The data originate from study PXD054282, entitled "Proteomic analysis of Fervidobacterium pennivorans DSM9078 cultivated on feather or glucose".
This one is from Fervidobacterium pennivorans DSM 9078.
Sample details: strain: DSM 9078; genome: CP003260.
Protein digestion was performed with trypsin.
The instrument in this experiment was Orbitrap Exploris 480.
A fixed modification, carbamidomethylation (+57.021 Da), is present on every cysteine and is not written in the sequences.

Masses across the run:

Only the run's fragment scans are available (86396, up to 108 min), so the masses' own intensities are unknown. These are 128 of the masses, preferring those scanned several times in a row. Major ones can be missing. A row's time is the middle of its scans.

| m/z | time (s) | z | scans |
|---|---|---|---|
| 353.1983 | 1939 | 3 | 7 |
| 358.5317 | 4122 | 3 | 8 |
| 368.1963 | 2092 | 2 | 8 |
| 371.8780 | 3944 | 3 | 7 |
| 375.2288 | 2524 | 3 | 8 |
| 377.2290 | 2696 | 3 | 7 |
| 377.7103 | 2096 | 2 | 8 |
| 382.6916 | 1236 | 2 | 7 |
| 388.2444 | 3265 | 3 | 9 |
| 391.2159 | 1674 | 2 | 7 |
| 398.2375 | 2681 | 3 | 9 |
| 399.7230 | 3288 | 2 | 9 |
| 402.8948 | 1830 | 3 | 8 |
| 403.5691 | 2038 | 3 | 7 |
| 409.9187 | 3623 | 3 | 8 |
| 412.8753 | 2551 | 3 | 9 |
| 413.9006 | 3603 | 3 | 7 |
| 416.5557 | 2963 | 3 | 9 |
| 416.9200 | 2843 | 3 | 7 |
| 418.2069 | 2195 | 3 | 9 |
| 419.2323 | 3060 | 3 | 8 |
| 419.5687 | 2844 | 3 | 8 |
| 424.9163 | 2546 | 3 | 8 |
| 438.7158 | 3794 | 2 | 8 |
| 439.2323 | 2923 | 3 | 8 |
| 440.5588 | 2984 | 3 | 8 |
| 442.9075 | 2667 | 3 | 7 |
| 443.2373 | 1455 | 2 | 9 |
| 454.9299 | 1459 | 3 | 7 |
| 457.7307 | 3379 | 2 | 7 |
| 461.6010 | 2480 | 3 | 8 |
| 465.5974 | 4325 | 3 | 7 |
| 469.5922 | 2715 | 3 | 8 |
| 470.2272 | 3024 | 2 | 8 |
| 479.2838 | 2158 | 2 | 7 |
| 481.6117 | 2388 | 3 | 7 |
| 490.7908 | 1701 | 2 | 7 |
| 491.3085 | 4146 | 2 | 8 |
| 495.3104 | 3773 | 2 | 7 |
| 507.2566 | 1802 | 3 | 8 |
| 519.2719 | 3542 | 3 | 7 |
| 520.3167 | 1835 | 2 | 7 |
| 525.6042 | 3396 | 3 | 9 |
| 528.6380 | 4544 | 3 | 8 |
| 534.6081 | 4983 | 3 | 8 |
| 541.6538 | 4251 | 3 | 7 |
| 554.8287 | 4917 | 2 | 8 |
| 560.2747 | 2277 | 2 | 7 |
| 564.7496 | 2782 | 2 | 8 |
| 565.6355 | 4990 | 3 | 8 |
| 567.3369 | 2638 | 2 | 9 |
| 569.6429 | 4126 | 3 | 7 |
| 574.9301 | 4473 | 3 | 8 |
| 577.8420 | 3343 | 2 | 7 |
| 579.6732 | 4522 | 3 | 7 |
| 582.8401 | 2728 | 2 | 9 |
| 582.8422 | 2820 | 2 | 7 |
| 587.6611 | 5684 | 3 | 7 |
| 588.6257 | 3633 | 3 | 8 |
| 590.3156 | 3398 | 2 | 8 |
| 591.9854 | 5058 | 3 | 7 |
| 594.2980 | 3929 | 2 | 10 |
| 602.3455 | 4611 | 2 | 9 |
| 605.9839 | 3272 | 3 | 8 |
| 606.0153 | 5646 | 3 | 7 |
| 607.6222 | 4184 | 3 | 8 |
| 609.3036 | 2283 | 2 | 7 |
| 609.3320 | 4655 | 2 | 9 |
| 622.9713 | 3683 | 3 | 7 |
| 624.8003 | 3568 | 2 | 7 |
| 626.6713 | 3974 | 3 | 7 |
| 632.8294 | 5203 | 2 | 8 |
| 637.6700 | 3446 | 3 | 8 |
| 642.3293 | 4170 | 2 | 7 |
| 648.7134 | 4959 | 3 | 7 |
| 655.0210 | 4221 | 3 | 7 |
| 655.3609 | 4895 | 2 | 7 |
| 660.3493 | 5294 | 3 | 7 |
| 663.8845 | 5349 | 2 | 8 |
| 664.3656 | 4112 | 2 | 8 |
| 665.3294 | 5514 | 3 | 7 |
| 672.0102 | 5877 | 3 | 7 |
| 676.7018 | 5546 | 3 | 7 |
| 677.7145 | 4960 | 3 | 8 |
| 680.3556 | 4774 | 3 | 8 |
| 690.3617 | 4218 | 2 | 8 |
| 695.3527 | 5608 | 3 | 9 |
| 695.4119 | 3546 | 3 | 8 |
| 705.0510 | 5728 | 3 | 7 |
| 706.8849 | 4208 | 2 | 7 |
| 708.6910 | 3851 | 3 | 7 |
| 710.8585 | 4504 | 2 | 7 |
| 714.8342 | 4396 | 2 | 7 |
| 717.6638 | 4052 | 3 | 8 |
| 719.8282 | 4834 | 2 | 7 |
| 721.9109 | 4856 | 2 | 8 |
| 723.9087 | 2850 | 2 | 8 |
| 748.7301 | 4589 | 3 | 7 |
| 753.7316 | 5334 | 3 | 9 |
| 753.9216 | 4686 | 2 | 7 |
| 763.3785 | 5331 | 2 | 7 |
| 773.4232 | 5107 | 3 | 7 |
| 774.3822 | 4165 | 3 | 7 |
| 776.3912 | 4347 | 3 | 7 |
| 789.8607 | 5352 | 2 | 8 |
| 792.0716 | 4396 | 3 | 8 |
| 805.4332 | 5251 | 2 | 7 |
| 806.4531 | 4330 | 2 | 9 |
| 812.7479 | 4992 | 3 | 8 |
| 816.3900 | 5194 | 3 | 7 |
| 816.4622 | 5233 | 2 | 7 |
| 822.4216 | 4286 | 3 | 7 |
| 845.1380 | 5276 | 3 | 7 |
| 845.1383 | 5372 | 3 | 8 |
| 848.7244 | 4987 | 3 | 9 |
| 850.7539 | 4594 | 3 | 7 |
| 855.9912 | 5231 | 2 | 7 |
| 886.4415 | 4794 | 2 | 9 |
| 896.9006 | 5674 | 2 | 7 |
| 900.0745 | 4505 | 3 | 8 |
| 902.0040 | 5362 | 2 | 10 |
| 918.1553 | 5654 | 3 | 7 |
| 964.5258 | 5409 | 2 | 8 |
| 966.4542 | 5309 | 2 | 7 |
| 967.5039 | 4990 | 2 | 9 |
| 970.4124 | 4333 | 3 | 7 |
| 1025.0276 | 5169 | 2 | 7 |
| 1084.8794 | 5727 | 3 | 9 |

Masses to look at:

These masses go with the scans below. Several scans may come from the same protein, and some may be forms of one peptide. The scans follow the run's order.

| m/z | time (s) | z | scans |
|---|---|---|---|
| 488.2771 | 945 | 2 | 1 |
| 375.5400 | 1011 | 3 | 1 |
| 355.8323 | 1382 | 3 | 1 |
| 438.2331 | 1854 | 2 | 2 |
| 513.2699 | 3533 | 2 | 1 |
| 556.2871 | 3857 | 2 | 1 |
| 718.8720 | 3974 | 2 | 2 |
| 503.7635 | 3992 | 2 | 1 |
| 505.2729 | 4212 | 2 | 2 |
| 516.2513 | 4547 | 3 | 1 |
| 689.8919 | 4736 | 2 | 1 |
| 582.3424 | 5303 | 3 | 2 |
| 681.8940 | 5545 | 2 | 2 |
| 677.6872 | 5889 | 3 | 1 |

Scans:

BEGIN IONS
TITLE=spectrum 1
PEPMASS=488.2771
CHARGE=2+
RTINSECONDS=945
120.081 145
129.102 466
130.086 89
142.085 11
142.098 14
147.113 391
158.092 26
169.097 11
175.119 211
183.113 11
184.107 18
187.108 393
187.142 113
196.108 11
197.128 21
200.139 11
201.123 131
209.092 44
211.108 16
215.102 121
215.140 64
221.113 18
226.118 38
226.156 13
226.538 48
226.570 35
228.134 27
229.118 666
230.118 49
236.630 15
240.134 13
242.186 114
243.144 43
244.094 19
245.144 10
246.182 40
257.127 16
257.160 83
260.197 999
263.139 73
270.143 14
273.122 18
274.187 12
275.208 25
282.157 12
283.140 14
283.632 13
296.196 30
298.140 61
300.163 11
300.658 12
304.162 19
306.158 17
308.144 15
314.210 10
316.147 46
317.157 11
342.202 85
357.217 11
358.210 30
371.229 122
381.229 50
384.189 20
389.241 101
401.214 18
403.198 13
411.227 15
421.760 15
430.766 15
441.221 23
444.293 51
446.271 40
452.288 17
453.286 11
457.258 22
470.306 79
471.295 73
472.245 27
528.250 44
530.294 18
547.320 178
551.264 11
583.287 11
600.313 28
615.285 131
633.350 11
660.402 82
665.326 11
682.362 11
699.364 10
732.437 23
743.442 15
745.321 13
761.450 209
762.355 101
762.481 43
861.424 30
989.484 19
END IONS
Labelled peaks: 147.113 [y1]; 275.208 [y2]; 446.271 [y4]; 547.320 [y5]; 660.402 [y6]; 761.450 [y7]; 381.229 [y7^2+]; 430.766 [y8^2+]; 215.102 [b2]; 316.147 [b3]; 129.102 [y1-H2O]; 130.086 [y1-NH3]; 530.294 [y5-NH3]; 743.442 [y7-H2O]; 421.760 [y8-H2O^2+]; 298.140 [b3-H2O]; 411.227 [b4-H2O]; 187.108 [a2]; 296.196 [VTI-H2O internal]; 314.210 [VTI internal]; 401.214 [TGNK internal]
Candidate: DVTITGNKK [very strong]
Apparently also in the isolation window: NKTQQVFSSHER (3+), giving 175.119 [y1]; 243.144 [b2]; 304.162 [y2]; 441.221 [y3]; 528.250 [y4]; 600.313 [b5]; 615.285 [y5]; 762.355 [y6]; 861.424 [y7]; 989.484 [y8]

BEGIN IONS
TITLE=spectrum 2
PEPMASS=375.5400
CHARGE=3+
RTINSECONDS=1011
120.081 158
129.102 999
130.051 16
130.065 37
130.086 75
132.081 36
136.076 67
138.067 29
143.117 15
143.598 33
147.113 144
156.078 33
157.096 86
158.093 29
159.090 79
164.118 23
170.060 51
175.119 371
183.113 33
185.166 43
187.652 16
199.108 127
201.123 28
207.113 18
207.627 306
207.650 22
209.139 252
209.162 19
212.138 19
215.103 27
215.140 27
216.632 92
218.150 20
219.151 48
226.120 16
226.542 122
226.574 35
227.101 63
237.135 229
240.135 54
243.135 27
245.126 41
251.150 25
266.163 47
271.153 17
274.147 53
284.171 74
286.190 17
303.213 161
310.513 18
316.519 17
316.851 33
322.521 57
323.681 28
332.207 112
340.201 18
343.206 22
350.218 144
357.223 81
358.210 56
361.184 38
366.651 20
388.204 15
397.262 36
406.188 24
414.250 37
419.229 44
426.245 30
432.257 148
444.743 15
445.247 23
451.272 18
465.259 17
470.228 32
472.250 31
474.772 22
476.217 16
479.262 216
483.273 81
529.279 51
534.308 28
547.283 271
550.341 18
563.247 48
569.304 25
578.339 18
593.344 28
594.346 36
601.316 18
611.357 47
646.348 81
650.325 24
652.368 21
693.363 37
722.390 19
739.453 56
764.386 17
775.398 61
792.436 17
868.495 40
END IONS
Labelled peaks: 175.119 [y1]; 303.213 [y2]; 432.257 [y3]; 216.632 [y3^2+]; 547.283 [y4]; 274.147 [y4^2+]; 646.348 [y5]; 323.681 [y5^2+]; 775.398 [y6]; 388.204 [y6^2+]; 444.743 [y7^2+]; 237.135 [b2]; 350.218 [b3]; 479.262 [b4]; 240.135 [b4^2+]; 578.339 [b5]; 693.363 [b6]; 158.093 [y1-NH3]; 286.190 [y2-NH3]; 143.598 [y2-NH3^2+]; 414.250 [y3-H2O]; 207.627 [y3-H2O^2+]; 529.279 [y4-H2O]; 332.207 [b3-H2O]; 209.139 [a2]; 215.103 [VD internal]; 215.140 [LE-CO internal]; 243.135 [LE internal]
Candidate: HVLEVDEKR [very strong]

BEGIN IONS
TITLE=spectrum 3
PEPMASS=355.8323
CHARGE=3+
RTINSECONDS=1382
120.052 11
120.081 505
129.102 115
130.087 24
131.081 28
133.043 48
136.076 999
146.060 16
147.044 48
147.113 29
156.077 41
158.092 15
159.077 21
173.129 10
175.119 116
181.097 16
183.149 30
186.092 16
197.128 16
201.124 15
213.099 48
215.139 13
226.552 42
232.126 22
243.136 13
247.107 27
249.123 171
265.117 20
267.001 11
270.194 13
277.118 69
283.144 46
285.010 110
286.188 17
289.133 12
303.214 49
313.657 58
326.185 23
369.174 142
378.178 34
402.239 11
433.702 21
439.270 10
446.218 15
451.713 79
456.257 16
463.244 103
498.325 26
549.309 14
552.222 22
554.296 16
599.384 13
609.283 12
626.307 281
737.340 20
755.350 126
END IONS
Labelled peaks: 175.119 [y1]; 303.214 [y2]; 463.244 [y3]; 232.126 [y3^2+]; 626.307 [y4]; 313.657 [y4^2+]; 755.350 [y5]; 378.178 [y5^2+]; 451.713 [y6^2+]; 158.092 [y1-NH3]; 286.188 [y2-NH3]; 446.218 [y3-NH3]; 609.283 [y4-NH3]; 737.340 [y5-H2O]; 369.174 [y5-H2O^2+]; 283.144 [a2]; 249.123 [FE-CO internal]; 277.118 [FE internal]; 289.133 [CK internal]; 120.081 [imm F]; 133.043 [imm C(cam)]; 136.076 [imm Y]
Candidate: YFEYCKR [very strong]

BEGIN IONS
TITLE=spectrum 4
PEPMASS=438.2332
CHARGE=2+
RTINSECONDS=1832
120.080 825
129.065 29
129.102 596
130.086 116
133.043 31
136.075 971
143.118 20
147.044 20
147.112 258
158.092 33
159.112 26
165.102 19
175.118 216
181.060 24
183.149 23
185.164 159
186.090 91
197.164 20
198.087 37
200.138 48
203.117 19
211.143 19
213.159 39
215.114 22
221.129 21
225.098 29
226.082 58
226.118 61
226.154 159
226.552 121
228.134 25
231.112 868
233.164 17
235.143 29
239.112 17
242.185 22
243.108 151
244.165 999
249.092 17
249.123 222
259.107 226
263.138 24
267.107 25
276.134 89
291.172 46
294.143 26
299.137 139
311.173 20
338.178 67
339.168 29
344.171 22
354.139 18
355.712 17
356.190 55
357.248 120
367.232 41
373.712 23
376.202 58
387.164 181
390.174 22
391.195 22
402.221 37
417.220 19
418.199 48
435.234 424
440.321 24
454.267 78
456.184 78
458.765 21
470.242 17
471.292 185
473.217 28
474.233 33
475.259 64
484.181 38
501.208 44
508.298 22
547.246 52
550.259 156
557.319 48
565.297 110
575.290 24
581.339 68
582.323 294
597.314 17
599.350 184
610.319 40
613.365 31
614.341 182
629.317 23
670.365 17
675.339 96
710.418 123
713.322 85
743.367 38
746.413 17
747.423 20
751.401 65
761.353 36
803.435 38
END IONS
Labelled peaks: 147.112 [y1]; 244.165 [y2]; 357.248 [y3]; 471.292 [y4]; 599.350 [y5]; 746.413 [y6]; 373.712 [y6^2+]; 129.102 [y1-H2O]; 130.086 [y1-NH3]; 226.154 [y2-H2O]; 454.267 [y4-NH3]; 582.323 [y5-NH3]; 259.107 [b2-H2O]; 387.164 [b3-H2O]; 501.208 [b4-H2O]; 249.123 [a2]; 356.190 [QNL internal]; 390.174 [FQN internal]; 120.080 [imm F]
Candidate: EFQNLPK [very strong]

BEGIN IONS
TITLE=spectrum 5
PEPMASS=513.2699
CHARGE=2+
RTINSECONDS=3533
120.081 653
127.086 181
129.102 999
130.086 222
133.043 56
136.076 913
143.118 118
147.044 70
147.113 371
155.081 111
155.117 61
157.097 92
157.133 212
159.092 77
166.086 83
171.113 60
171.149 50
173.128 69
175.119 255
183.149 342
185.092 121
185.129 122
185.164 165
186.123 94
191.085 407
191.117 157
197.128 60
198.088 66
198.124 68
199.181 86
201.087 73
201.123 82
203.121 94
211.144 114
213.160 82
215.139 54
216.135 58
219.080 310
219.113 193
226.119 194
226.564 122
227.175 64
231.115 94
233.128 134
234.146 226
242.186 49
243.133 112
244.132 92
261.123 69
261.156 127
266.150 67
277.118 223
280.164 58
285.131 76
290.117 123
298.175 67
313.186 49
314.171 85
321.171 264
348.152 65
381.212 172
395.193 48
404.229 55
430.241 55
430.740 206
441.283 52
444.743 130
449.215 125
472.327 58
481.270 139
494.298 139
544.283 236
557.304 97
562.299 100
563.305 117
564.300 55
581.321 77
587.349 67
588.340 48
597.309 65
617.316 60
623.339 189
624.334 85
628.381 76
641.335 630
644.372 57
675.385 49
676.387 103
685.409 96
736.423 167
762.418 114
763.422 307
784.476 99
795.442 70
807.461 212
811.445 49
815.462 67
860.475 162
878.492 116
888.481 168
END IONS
Labelled peaks: 147.113 [y1]; 234.146 [y2]; 381.212 [y3]; 494.298 [y4]; 623.339 [y5]; 736.423 [y6]; 807.461 [y7]; 404.229 [y7^2+]; 878.492 [y8]; 219.080 [b2]; 290.117 [b3]; 129.102 [y1-H2O]; 130.086 [y1-NH3]; 216.135 [y2-H2O]; 155.081 [b2-CH4SO]; 226.119 [b3-CH4SO]; 191.085 [a2]; 481.270 [precursor-CH4SO^2+]; 314.171 [AIE internal]; 120.081 [imm F]
Candidate: M[Oxidation]AAIELFSK [very strong]
Apparently also in the isolation window: YPSLLGMNK (2+), giving 261.123 [b2]; 261.156 [y2]; 449.215 [y4]; 562.299 [y5]; 675.385 [y6]; 762.418 [y7]

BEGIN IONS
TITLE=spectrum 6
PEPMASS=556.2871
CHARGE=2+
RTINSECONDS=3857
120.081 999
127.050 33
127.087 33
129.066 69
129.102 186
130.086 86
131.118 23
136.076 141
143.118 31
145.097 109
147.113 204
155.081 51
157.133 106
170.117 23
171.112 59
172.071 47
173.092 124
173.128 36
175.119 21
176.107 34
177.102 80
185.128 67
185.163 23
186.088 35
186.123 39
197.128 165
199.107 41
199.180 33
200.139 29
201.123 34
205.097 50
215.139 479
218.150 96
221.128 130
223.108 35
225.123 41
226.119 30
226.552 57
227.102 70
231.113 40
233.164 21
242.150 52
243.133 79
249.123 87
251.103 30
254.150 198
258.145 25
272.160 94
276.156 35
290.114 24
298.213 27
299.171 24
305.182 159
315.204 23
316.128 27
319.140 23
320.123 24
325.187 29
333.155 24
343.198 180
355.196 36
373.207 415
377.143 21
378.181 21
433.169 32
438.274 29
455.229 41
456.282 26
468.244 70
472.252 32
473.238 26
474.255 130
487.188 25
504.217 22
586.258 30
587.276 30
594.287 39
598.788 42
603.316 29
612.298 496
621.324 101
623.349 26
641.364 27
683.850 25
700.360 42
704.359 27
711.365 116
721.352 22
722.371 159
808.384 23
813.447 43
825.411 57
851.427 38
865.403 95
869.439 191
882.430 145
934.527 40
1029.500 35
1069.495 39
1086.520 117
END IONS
Labelled peaks: 147.113 [y1]; 276.156 [y2]; 373.207 [y3]; 474.255 [y4]; 621.324 [y5]; 722.371 [y6]; 869.439 [y7]; 243.133 [b2]; 129.102 [y1-H2O]; 130.086 [y1-NH3]; 258.145 [y2-H2O]; 355.196 [y3-H2O]; 603.316 [y5-H2O]; 704.359 [y6-H2O]; 851.427 [y7-H2O]; 225.123 [b2-H2O]; 473.238 [b4-H2O]; 721.352 [b6-H2O]; 215.139 [a2]; 120.081 [imm F]
Candidate: EIFTFTPEK [very strong]

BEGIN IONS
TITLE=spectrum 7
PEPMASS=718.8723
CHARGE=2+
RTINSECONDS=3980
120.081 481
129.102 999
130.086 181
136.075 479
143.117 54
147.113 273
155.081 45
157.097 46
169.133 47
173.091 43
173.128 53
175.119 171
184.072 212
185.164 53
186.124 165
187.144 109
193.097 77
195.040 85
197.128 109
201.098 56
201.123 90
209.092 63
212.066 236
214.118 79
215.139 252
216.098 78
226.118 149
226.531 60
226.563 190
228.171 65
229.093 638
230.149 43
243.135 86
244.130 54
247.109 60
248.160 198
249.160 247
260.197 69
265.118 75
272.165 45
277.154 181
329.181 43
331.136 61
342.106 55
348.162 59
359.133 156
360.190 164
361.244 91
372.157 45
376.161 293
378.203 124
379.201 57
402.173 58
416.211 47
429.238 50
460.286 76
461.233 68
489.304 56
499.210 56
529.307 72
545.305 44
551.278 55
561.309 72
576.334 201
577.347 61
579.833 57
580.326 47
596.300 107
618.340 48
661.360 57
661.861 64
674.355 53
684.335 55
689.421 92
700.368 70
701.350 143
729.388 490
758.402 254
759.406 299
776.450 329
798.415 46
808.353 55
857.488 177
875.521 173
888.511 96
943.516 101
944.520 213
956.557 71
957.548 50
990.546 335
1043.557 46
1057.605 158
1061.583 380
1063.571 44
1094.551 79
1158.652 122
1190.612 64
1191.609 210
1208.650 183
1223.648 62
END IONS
Labelled peaks: 147.113 [y1]; 248.160 [y2]; 361.244 [y3]; 489.304 [y4]; 576.334 [y5]; 689.421 [y6]; 776.450 [y7]; 875.521 [y8]; 990.546 [y9]; 1061.583 [y10]; 1208.650 [y11]; 229.093 [b2]; 376.161 [b3]; 129.102 [y1-H2O]; 130.086 [y1-NH3]; 230.149 [y2-H2O]; 212.066 [b2-NH3]; 359.133 [b3-NH3]; 201.098 [a2]; 348.162 [a3]; 329.181 [ISQ internal]; 416.211 [SISQ internal]; 120.081 [imm F]
Candidate: NNFADVSISQITK [very strong]

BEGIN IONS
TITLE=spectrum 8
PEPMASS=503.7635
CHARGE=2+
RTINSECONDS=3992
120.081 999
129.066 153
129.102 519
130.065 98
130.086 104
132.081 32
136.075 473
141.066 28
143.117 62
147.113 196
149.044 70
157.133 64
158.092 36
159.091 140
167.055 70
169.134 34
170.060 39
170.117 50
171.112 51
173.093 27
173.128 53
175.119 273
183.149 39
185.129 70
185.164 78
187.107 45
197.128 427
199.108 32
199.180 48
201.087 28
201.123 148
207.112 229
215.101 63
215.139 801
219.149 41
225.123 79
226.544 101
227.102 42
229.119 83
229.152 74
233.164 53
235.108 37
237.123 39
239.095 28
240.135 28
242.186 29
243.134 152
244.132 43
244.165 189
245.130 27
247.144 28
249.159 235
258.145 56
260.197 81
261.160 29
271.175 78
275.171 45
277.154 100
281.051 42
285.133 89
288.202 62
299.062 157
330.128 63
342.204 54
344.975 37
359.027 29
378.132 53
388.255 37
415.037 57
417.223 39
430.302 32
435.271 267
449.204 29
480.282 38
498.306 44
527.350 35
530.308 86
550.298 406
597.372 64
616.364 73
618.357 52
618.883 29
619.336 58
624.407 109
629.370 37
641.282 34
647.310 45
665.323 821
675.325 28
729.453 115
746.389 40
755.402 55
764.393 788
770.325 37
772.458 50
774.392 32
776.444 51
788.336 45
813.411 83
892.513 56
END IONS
Labelled peaks: 175.119 [y1]; 288.202 [y2]; 435.271 [y3]; 550.298 [y4]; 665.323 [y5]; 764.393 [y6]; 243.134 [b2]; 342.204 [b3]; 158.092 [y1-NH3]; 271.175 [y2-NH3]; 647.310 [y5-H2O]; 746.389 [y6-H2O]; 225.123 [b2-H2O]; 215.139 [a2]; 187.107 [VD-CO internal]; 215.101 [VD internal]; 233.164 [FI-CO internal]; 261.160 [FI internal]; 330.128 [VDD internal]; 378.132 [DDF internal]; 120.081 [imm F]
Candidate: EIVDDFIR [very strong]

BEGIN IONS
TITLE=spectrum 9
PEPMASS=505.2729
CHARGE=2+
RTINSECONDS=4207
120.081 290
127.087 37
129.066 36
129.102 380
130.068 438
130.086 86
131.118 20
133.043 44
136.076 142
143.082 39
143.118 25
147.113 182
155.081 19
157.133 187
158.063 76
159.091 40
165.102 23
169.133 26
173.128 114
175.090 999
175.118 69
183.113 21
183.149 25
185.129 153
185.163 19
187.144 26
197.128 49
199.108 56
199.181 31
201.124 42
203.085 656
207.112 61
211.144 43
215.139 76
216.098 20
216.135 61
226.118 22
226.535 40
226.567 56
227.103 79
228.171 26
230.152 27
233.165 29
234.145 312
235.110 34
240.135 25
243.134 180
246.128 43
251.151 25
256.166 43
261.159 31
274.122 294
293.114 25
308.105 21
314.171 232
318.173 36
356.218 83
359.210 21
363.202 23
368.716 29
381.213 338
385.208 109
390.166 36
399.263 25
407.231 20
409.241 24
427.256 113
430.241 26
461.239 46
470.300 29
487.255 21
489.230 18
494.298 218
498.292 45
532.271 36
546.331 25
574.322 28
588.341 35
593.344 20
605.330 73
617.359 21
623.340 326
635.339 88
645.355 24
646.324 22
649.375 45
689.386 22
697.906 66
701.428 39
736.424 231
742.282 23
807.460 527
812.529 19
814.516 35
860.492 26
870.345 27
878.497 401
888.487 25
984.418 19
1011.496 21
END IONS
Compared with scan 5, this peptide measures about 15.99 Da lighter. The peaks in common include scan 5's y1, y2, y3, y4, y5, y6, y7 and y8. Moved by the same mass: that scan's b2 to 203.085, b3 to 274.122.
Labelled peaks: 147.113 [y1]; 234.145 [y2]; 381.213 [y3]; 494.298 [y4]; 623.340 [y5]; 736.424 [y6]; 368.716 [y6^2+]; 807.460 [y7]; 878.497 [y8]; 203.085 [b2]; 274.122 [b3]; 129.102 [y1-H2O]; 130.086 [y1-NH3]; 216.135 [y2-H2O]; 363.202 [y3-H2O]; 605.330 [y5-H2O]; 860.492 [y8-H2O]; 175.090 [a2]; 246.128 [a3]; 143.082 [AA internal]; 157.133 [AI-CO internal]; 185.129 [AI internal]; 207.112 [FS-CO internal]; 215.139 [IE-CO internal]; 233.165 [LF-CO internal]; 235.110 [FS internal]; 243.134 [IE internal]; 256.166 [AAI internal]; 261.159 [LF internal]; 314.171 [AIE internal]; 356.218 [IEL internal]; 385.208 [AAIE internal]; 427.256 [AIEL internal]; 120.081 [imm F]
Candidate: MAAIELFSK [very strong]

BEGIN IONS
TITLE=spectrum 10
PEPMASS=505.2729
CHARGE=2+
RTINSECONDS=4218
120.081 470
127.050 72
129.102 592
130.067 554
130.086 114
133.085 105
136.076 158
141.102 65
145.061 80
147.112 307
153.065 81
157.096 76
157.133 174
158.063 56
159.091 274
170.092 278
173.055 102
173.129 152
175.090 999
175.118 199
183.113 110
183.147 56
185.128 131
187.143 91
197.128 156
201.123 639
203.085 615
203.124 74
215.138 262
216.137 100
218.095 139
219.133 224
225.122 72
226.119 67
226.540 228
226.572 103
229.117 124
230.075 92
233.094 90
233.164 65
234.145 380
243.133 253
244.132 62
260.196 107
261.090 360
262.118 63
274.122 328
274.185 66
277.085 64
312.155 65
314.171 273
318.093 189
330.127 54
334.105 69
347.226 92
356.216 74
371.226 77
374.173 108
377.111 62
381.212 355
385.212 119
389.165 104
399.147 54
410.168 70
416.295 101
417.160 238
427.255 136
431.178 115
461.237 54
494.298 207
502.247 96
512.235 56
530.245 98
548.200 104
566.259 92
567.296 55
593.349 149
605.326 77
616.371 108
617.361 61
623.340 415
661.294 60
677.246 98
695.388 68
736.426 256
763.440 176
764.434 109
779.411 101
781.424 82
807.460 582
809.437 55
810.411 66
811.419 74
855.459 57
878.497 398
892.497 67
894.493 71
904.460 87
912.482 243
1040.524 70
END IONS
Same precursor as scan 9 and at about the same time. The peaks in common include that scan's y1, y2, y3, y4, y5, y6, y7 and y8.
Labelled peaks: 147.112 [y1]; 234.145 [y2]; 381.212 [y3]; 494.298 [y4]; 623.340 [y5]; 736.426 [y6]; 807.460 [y7]; 878.497 [y8]; 203.085 [b2]; 274.122 [b3]; 129.102 [y1-H2O]; 130.086 [y1-NH3]; 216.137 [y2-H2O]; 605.326 [y5-H2O]; 175.090 [a2]; 314.171 [AIE internal]; 356.216 [IEL internal]; 427.255 [AIEL internal]; 120.081 [imm F]
Candidate: MAAIELFSK [very strong]

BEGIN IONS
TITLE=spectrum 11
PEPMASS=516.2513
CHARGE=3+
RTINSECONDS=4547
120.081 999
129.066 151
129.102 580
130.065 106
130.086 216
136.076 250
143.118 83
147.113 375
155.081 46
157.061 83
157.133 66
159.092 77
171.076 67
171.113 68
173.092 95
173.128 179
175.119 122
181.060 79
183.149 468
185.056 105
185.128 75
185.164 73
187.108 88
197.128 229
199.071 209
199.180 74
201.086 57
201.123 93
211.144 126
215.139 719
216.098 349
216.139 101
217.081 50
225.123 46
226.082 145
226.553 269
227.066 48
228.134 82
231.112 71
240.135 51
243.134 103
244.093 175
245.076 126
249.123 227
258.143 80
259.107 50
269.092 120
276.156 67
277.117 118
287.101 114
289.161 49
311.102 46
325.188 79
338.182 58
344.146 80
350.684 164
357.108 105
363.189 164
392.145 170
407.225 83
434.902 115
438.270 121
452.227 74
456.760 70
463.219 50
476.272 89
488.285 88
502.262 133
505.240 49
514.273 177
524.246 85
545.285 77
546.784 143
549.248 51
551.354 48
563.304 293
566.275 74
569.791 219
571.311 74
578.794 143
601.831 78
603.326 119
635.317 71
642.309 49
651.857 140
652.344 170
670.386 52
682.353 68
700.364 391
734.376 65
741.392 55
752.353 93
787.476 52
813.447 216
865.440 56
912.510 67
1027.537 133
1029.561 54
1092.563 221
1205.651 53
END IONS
Labelled peaks: 147.113 [y1]; 276.156 [y2]; 363.189 [y3]; 476.272 [y4]; 563.304 [y5]; 700.364 [y6]; 350.684 [y6^2+]; 813.447 [y7]; 407.225 [y7^2+]; 912.510 [y8]; 456.760 [y8^2+]; 1027.537 [y9]; 514.273 [y9^2+]; 578.794 [y10^2+]; 244.093 [b2]; 129.102 [y1-H2O]; 130.086 [y1-NH3]; 258.143 [y2-H2O]; 173.092 [y3-H2O^2+]; 545.285 [y5-H2O]; 682.353 [y6-H2O]; 569.791 [y10-H2O^2+]; 226.082 [b2-H2O]; 227.066 [b2-NH3]; 216.098 [a2]; 338.182 [IHS internal]; 344.146 [EDV internal]; 392.145 [FED internal]; 120.081 [imm F]
Candidate: NEFEDVIHSISEK [very strong]

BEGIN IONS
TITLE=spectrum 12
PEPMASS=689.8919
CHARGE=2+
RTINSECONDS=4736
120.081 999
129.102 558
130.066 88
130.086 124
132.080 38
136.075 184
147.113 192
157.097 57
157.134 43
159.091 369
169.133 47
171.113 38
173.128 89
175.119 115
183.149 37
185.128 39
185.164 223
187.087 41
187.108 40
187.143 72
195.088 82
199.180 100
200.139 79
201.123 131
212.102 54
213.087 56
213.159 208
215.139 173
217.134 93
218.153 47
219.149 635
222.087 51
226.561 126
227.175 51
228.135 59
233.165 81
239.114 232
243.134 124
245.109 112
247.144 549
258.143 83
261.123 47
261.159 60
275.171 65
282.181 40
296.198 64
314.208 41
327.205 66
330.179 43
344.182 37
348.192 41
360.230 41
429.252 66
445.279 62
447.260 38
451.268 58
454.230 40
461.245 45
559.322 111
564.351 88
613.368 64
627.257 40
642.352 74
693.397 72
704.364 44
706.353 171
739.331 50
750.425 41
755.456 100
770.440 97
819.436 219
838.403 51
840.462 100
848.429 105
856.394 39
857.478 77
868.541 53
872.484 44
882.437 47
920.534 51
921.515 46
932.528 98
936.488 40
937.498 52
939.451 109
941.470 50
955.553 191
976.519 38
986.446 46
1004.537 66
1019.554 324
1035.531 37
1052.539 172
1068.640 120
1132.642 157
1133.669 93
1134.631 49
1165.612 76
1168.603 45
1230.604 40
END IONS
Labelled peaks: 147.113 [y1]; 275.171 [y2]; 445.279 [y4]; 559.322 [y5]; 706.353 [y6]; 819.436 [y7]; 932.528 [y8]; 1019.554 [y9]; 1132.642 [y10]; 247.144 [b2]; 360.230 [b3]; 447.260 [b4]; 129.102 [y1-H2O]; 130.086 [y1-NH3]; 258.143 [y2-NH3]; 642.352 [y6-CH4SO]; 955.553 [y9-CH4SO]; 1068.640 [y10-CH4SO]; 429.252 [b4-H2O]; 219.149 [a2]; 296.198 [LSL-H2O internal]; 314.208 [LSL internal]; 330.179 [FLS-H2O internal]; 348.192 [FLS internal]; 461.245 [SLIM[Oxidation] internal]; 120.081 [imm F]
Candidate: VFLSLIM[Oxidation]NGIQK [very strong]
Apparently also in the isolation window: GVVNFKEEDPDFEIYIR (3+), giving 157.097 [b2]; 175.119 [y1]; 451.268 [y3]; 564.351 [y4]; 693.397 [y5]; 840.462 [y6]; 1052.539 [y8]

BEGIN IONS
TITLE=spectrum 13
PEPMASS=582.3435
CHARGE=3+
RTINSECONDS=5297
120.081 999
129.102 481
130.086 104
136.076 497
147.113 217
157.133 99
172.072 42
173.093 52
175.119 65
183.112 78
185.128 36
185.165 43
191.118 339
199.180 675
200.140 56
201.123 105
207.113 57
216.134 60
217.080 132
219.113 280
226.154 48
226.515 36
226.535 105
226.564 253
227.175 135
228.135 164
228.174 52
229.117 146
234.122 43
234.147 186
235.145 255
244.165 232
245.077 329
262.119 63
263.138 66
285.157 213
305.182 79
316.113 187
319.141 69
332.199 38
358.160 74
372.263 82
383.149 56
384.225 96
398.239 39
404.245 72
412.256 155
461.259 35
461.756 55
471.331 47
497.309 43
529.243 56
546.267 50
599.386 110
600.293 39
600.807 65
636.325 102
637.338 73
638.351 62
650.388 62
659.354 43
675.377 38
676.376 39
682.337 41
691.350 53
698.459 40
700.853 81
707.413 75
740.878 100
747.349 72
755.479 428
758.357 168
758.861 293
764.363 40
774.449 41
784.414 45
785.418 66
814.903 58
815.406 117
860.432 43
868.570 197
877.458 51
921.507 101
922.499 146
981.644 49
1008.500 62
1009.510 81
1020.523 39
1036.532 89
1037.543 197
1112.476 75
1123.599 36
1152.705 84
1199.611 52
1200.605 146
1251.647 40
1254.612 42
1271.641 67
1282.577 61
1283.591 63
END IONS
Labelled peaks: 147.113 [y1]; 244.165 [y2]; 372.263 [y3]; 471.331 [y4]; 599.386 [y5]; 698.459 [y6]; 755.479 [y7]; 868.570 [y8]; 981.644 [y9]; 1152.705 [y11]; 650.388 [y12^2+]; 707.413 [y13^2+]; 219.113 [b2]; 332.199 [b3]; 764.363 [b7]; 877.458 [b8]; 129.102 [y1-H2O]; 130.086 [y1-NH3]; 226.154 [y2-H2O]; 747.349 [b7-NH3]; 860.432 [b8-NH3]; 191.118 [a2]; 285.157 [GNL internal]; 319.141 [NFG internal]; 384.225 [GVQV internal]; 398.239 [GNLL internal]; 120.081 [imm F]
Candidate: FAINFGNLLGVQVKPK [very strong]
Apparently also in the isolation window: LLDEAYDFVRDVASK (3+), giving 227.175 [b2]; 234.147 [y2]; 305.182 [y3]; 675.377 [y6]; 774.449 [y7]; 1199.611 [y10]

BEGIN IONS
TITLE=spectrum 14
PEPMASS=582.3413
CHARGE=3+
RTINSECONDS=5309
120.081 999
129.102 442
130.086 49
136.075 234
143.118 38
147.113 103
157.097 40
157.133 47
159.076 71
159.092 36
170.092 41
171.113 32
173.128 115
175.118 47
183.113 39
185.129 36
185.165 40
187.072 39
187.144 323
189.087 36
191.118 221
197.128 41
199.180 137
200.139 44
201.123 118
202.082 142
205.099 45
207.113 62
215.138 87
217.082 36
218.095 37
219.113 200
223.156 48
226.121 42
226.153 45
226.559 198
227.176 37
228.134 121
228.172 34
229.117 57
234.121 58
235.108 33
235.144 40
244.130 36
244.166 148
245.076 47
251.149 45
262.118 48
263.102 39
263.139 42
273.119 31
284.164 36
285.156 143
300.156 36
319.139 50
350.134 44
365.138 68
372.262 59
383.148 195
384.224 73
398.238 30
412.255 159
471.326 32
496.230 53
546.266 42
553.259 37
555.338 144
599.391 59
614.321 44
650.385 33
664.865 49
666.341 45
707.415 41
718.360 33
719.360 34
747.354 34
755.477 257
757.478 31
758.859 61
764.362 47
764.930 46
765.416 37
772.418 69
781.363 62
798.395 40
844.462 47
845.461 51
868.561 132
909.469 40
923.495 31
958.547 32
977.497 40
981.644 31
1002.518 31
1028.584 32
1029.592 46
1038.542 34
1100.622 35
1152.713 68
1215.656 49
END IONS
The same precursor as scan 13 and at about the same time. The peaks in common include scan 13's y3, y4, y5, y7, y8, y9, y11 and y13^2+.
Labelled peaks: 147.113 [y1]; 244.166 [y2]; 372.262 [y3]; 471.326 [y4]; 599.391 [y5]; 755.477 [y7]; 868.561 [y8]; 981.644 [y9]; 1152.713 [y11]; 707.415 [y13^2+]; 219.113 [b2]; 129.102 [y1-H2O]; 130.086 [y1-NH3]; 226.153 [y2-H2O]; 191.118 [a2]; 285.156 [GNL internal]; 319.139 [NFG internal]; 384.224 [GVQV internal]; 398.238 [GNLL internal]; 120.081 [imm F]
Candidate: FAINFGNLLGVQVKPK [very strong]

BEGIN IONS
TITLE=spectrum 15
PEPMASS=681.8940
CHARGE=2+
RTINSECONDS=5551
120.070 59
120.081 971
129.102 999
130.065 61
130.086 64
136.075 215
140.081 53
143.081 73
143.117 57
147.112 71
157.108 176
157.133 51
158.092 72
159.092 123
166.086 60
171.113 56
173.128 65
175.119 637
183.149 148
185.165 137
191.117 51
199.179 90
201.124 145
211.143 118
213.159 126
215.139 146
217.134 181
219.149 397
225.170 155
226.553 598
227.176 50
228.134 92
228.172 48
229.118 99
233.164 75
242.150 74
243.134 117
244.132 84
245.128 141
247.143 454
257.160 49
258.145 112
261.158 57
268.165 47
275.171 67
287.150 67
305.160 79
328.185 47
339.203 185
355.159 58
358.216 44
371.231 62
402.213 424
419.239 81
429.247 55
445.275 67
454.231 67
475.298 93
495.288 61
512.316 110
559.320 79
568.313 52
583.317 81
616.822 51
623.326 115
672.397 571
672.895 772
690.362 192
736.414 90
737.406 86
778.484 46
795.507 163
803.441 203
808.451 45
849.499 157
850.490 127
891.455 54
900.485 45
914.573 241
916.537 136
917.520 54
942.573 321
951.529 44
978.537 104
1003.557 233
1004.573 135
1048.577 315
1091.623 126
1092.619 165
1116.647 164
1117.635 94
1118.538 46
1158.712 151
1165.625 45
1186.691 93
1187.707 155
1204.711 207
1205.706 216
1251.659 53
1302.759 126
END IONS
Compared with scan 12, the neutral mass is about 16.00 Da lighter. Recurring here: scan 12's b2, y1, y2, y4 and y5. Moved by the same mass: scan 12's y6 to 690.362, y7 to 803.441, y8 to 916.537, y9 to 1003.557, y10 to 1116.647.
Labelled peaks: 147.112 [y1]; 275.171 [y2]; 445.275 [y4]; 559.320 [y5]; 690.362 [y6]; 803.441 [y7]; 916.537 [y8]; 1003.557 [y9]; 1116.647 [y10]; 247.143 [b2]; 129.102 [y1-H2O]; 130.086 [y1-NH3]; 257.160 [y2-H2O]; 258.145 [y2-NH3]; 371.231 [y3-NH3]; 429.247 [b4-H2O]; 219.149 [a2]; 672.895 [precursor-H2O^2+]; 358.216 [LIM internal]; 120.081 [imm F]
Candidate: VFLSLIMNGIQK [very strong]

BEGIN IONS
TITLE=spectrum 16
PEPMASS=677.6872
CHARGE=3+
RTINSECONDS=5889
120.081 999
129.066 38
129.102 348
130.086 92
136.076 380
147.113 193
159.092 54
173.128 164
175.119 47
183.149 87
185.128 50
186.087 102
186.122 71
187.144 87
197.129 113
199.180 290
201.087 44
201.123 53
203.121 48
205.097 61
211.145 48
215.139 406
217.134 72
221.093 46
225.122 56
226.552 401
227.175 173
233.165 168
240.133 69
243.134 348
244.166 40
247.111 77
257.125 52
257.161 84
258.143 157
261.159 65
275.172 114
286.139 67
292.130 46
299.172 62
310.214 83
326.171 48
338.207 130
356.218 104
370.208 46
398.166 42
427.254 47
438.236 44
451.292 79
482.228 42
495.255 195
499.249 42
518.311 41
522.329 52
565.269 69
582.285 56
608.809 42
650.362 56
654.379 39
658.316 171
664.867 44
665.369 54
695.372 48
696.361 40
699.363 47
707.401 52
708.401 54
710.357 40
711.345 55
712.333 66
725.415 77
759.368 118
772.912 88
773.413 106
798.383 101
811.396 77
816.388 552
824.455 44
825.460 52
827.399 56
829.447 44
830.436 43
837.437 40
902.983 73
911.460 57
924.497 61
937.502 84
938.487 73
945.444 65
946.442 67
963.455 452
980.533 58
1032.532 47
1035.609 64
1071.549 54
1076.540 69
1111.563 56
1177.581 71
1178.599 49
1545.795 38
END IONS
Labelled peaks: 147.113 [y1]; 275.172 [y2]; 438.236 [y3]; 495.255 [y4]; 658.316 [y5]; 759.368 [y6]; 816.388 [y7]; 963.455 [y8]; 482.228 [y8^2+]; 1076.540 [y9]; 1177.581 [y10]; 243.134 [b2]; 356.218 [b3]; 654.379 [b6]; 725.415 [b7]; 129.102 [y1-H2O]; 130.086 [y1-NH3]; 257.161 [y2-H2O]; 258.143 [y2-NH3]; 798.383 [y7-H2O]; 945.444 [y8-H2O]; 946.442 [y8-NH3]; 225.122 [b2-H2O]; 338.207 [b3-H2O]; 451.292 [b4-H2O]; 522.329 [b5-H2O]; 707.401 [b7-H2O]; 708.401 [b7-NH3]; 837.437 [b8-NH3]; 937.502 [b9-H2O]; 938.487 [b9-NH3]; 215.139 [a2]; 185.128 [LA internal]; 186.087 [AN internal]; 199.180 [LI-CO internal]; 201.087 [AE internal]; 205.097 [FG internal]; 221.093 [YG internal]; 227.175 [LI internal]; 233.165 [LF-CO internal]; 257.125 [ANA internal]; 261.159 [LF internal]; 292.130 [YQ internal]; 299.172 [LAN internal]; 370.208 [LANA internal]; 120.081 [imm F]; 136.076 [imm Y]
Candidate: ELILANAETLFGTYGYQK [very strong]

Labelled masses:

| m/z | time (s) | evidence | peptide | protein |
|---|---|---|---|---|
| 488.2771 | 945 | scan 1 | DVTITGNKK | Transcriptional regulator (H9UB71) |
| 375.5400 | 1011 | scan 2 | HVLEVDEKR | Transcriptional regulator (H9UB71) |
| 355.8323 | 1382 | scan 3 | YFEYCKR | Transcriptional regulator (H9UB71) |
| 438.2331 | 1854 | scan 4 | EFQNLPK | Transcriptional regulator (H9UB71) |
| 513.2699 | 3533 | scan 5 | M[Oxidation]AAIELFSK | Transcriptional regulator (H9UB71) |
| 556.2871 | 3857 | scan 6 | EIFTFTPEK | Transcriptional regulator (H9UB71) |
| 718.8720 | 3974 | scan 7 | NNFADVSISQITK | Transcriptional regulator (H9UB71) |
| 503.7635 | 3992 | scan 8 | EIVDDFIR | Transcriptional regulator (H9UB71) |
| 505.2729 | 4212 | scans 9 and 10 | MAAIELFSK | Transcriptional regulator (H9UB71) |
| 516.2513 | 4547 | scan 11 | NEFEDVIHSISEK | Transcriptional regulator (H9UB71) |
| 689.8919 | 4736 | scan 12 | VFLSLIM[Oxidation]NGIQK | Transcriptional regulator (H9UB71) |
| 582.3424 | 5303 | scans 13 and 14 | FAINFGNLLGVQVKPK | Transcriptional regulator (H9UB71) |
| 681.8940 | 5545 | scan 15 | VFLSLIMNGIQK | Transcriptional regulator (H9UB71) |
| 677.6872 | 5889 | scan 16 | ELILANAETLFGTYGYQK | Transcriptional regulator (H9UB71) |

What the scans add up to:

- Scans 1, 2, 3, 4, 5, 6, 7, 8, 9, 10, 11, 12, 13, 14, 15 and 16: 12 peptides of Transcriptional regulator (Ferpe_0635, H9UB71). These scans cover residues 10-18, 37-58, 80-87, 105-111, 131-143, 160-187 and 191-233 of its 413 residues.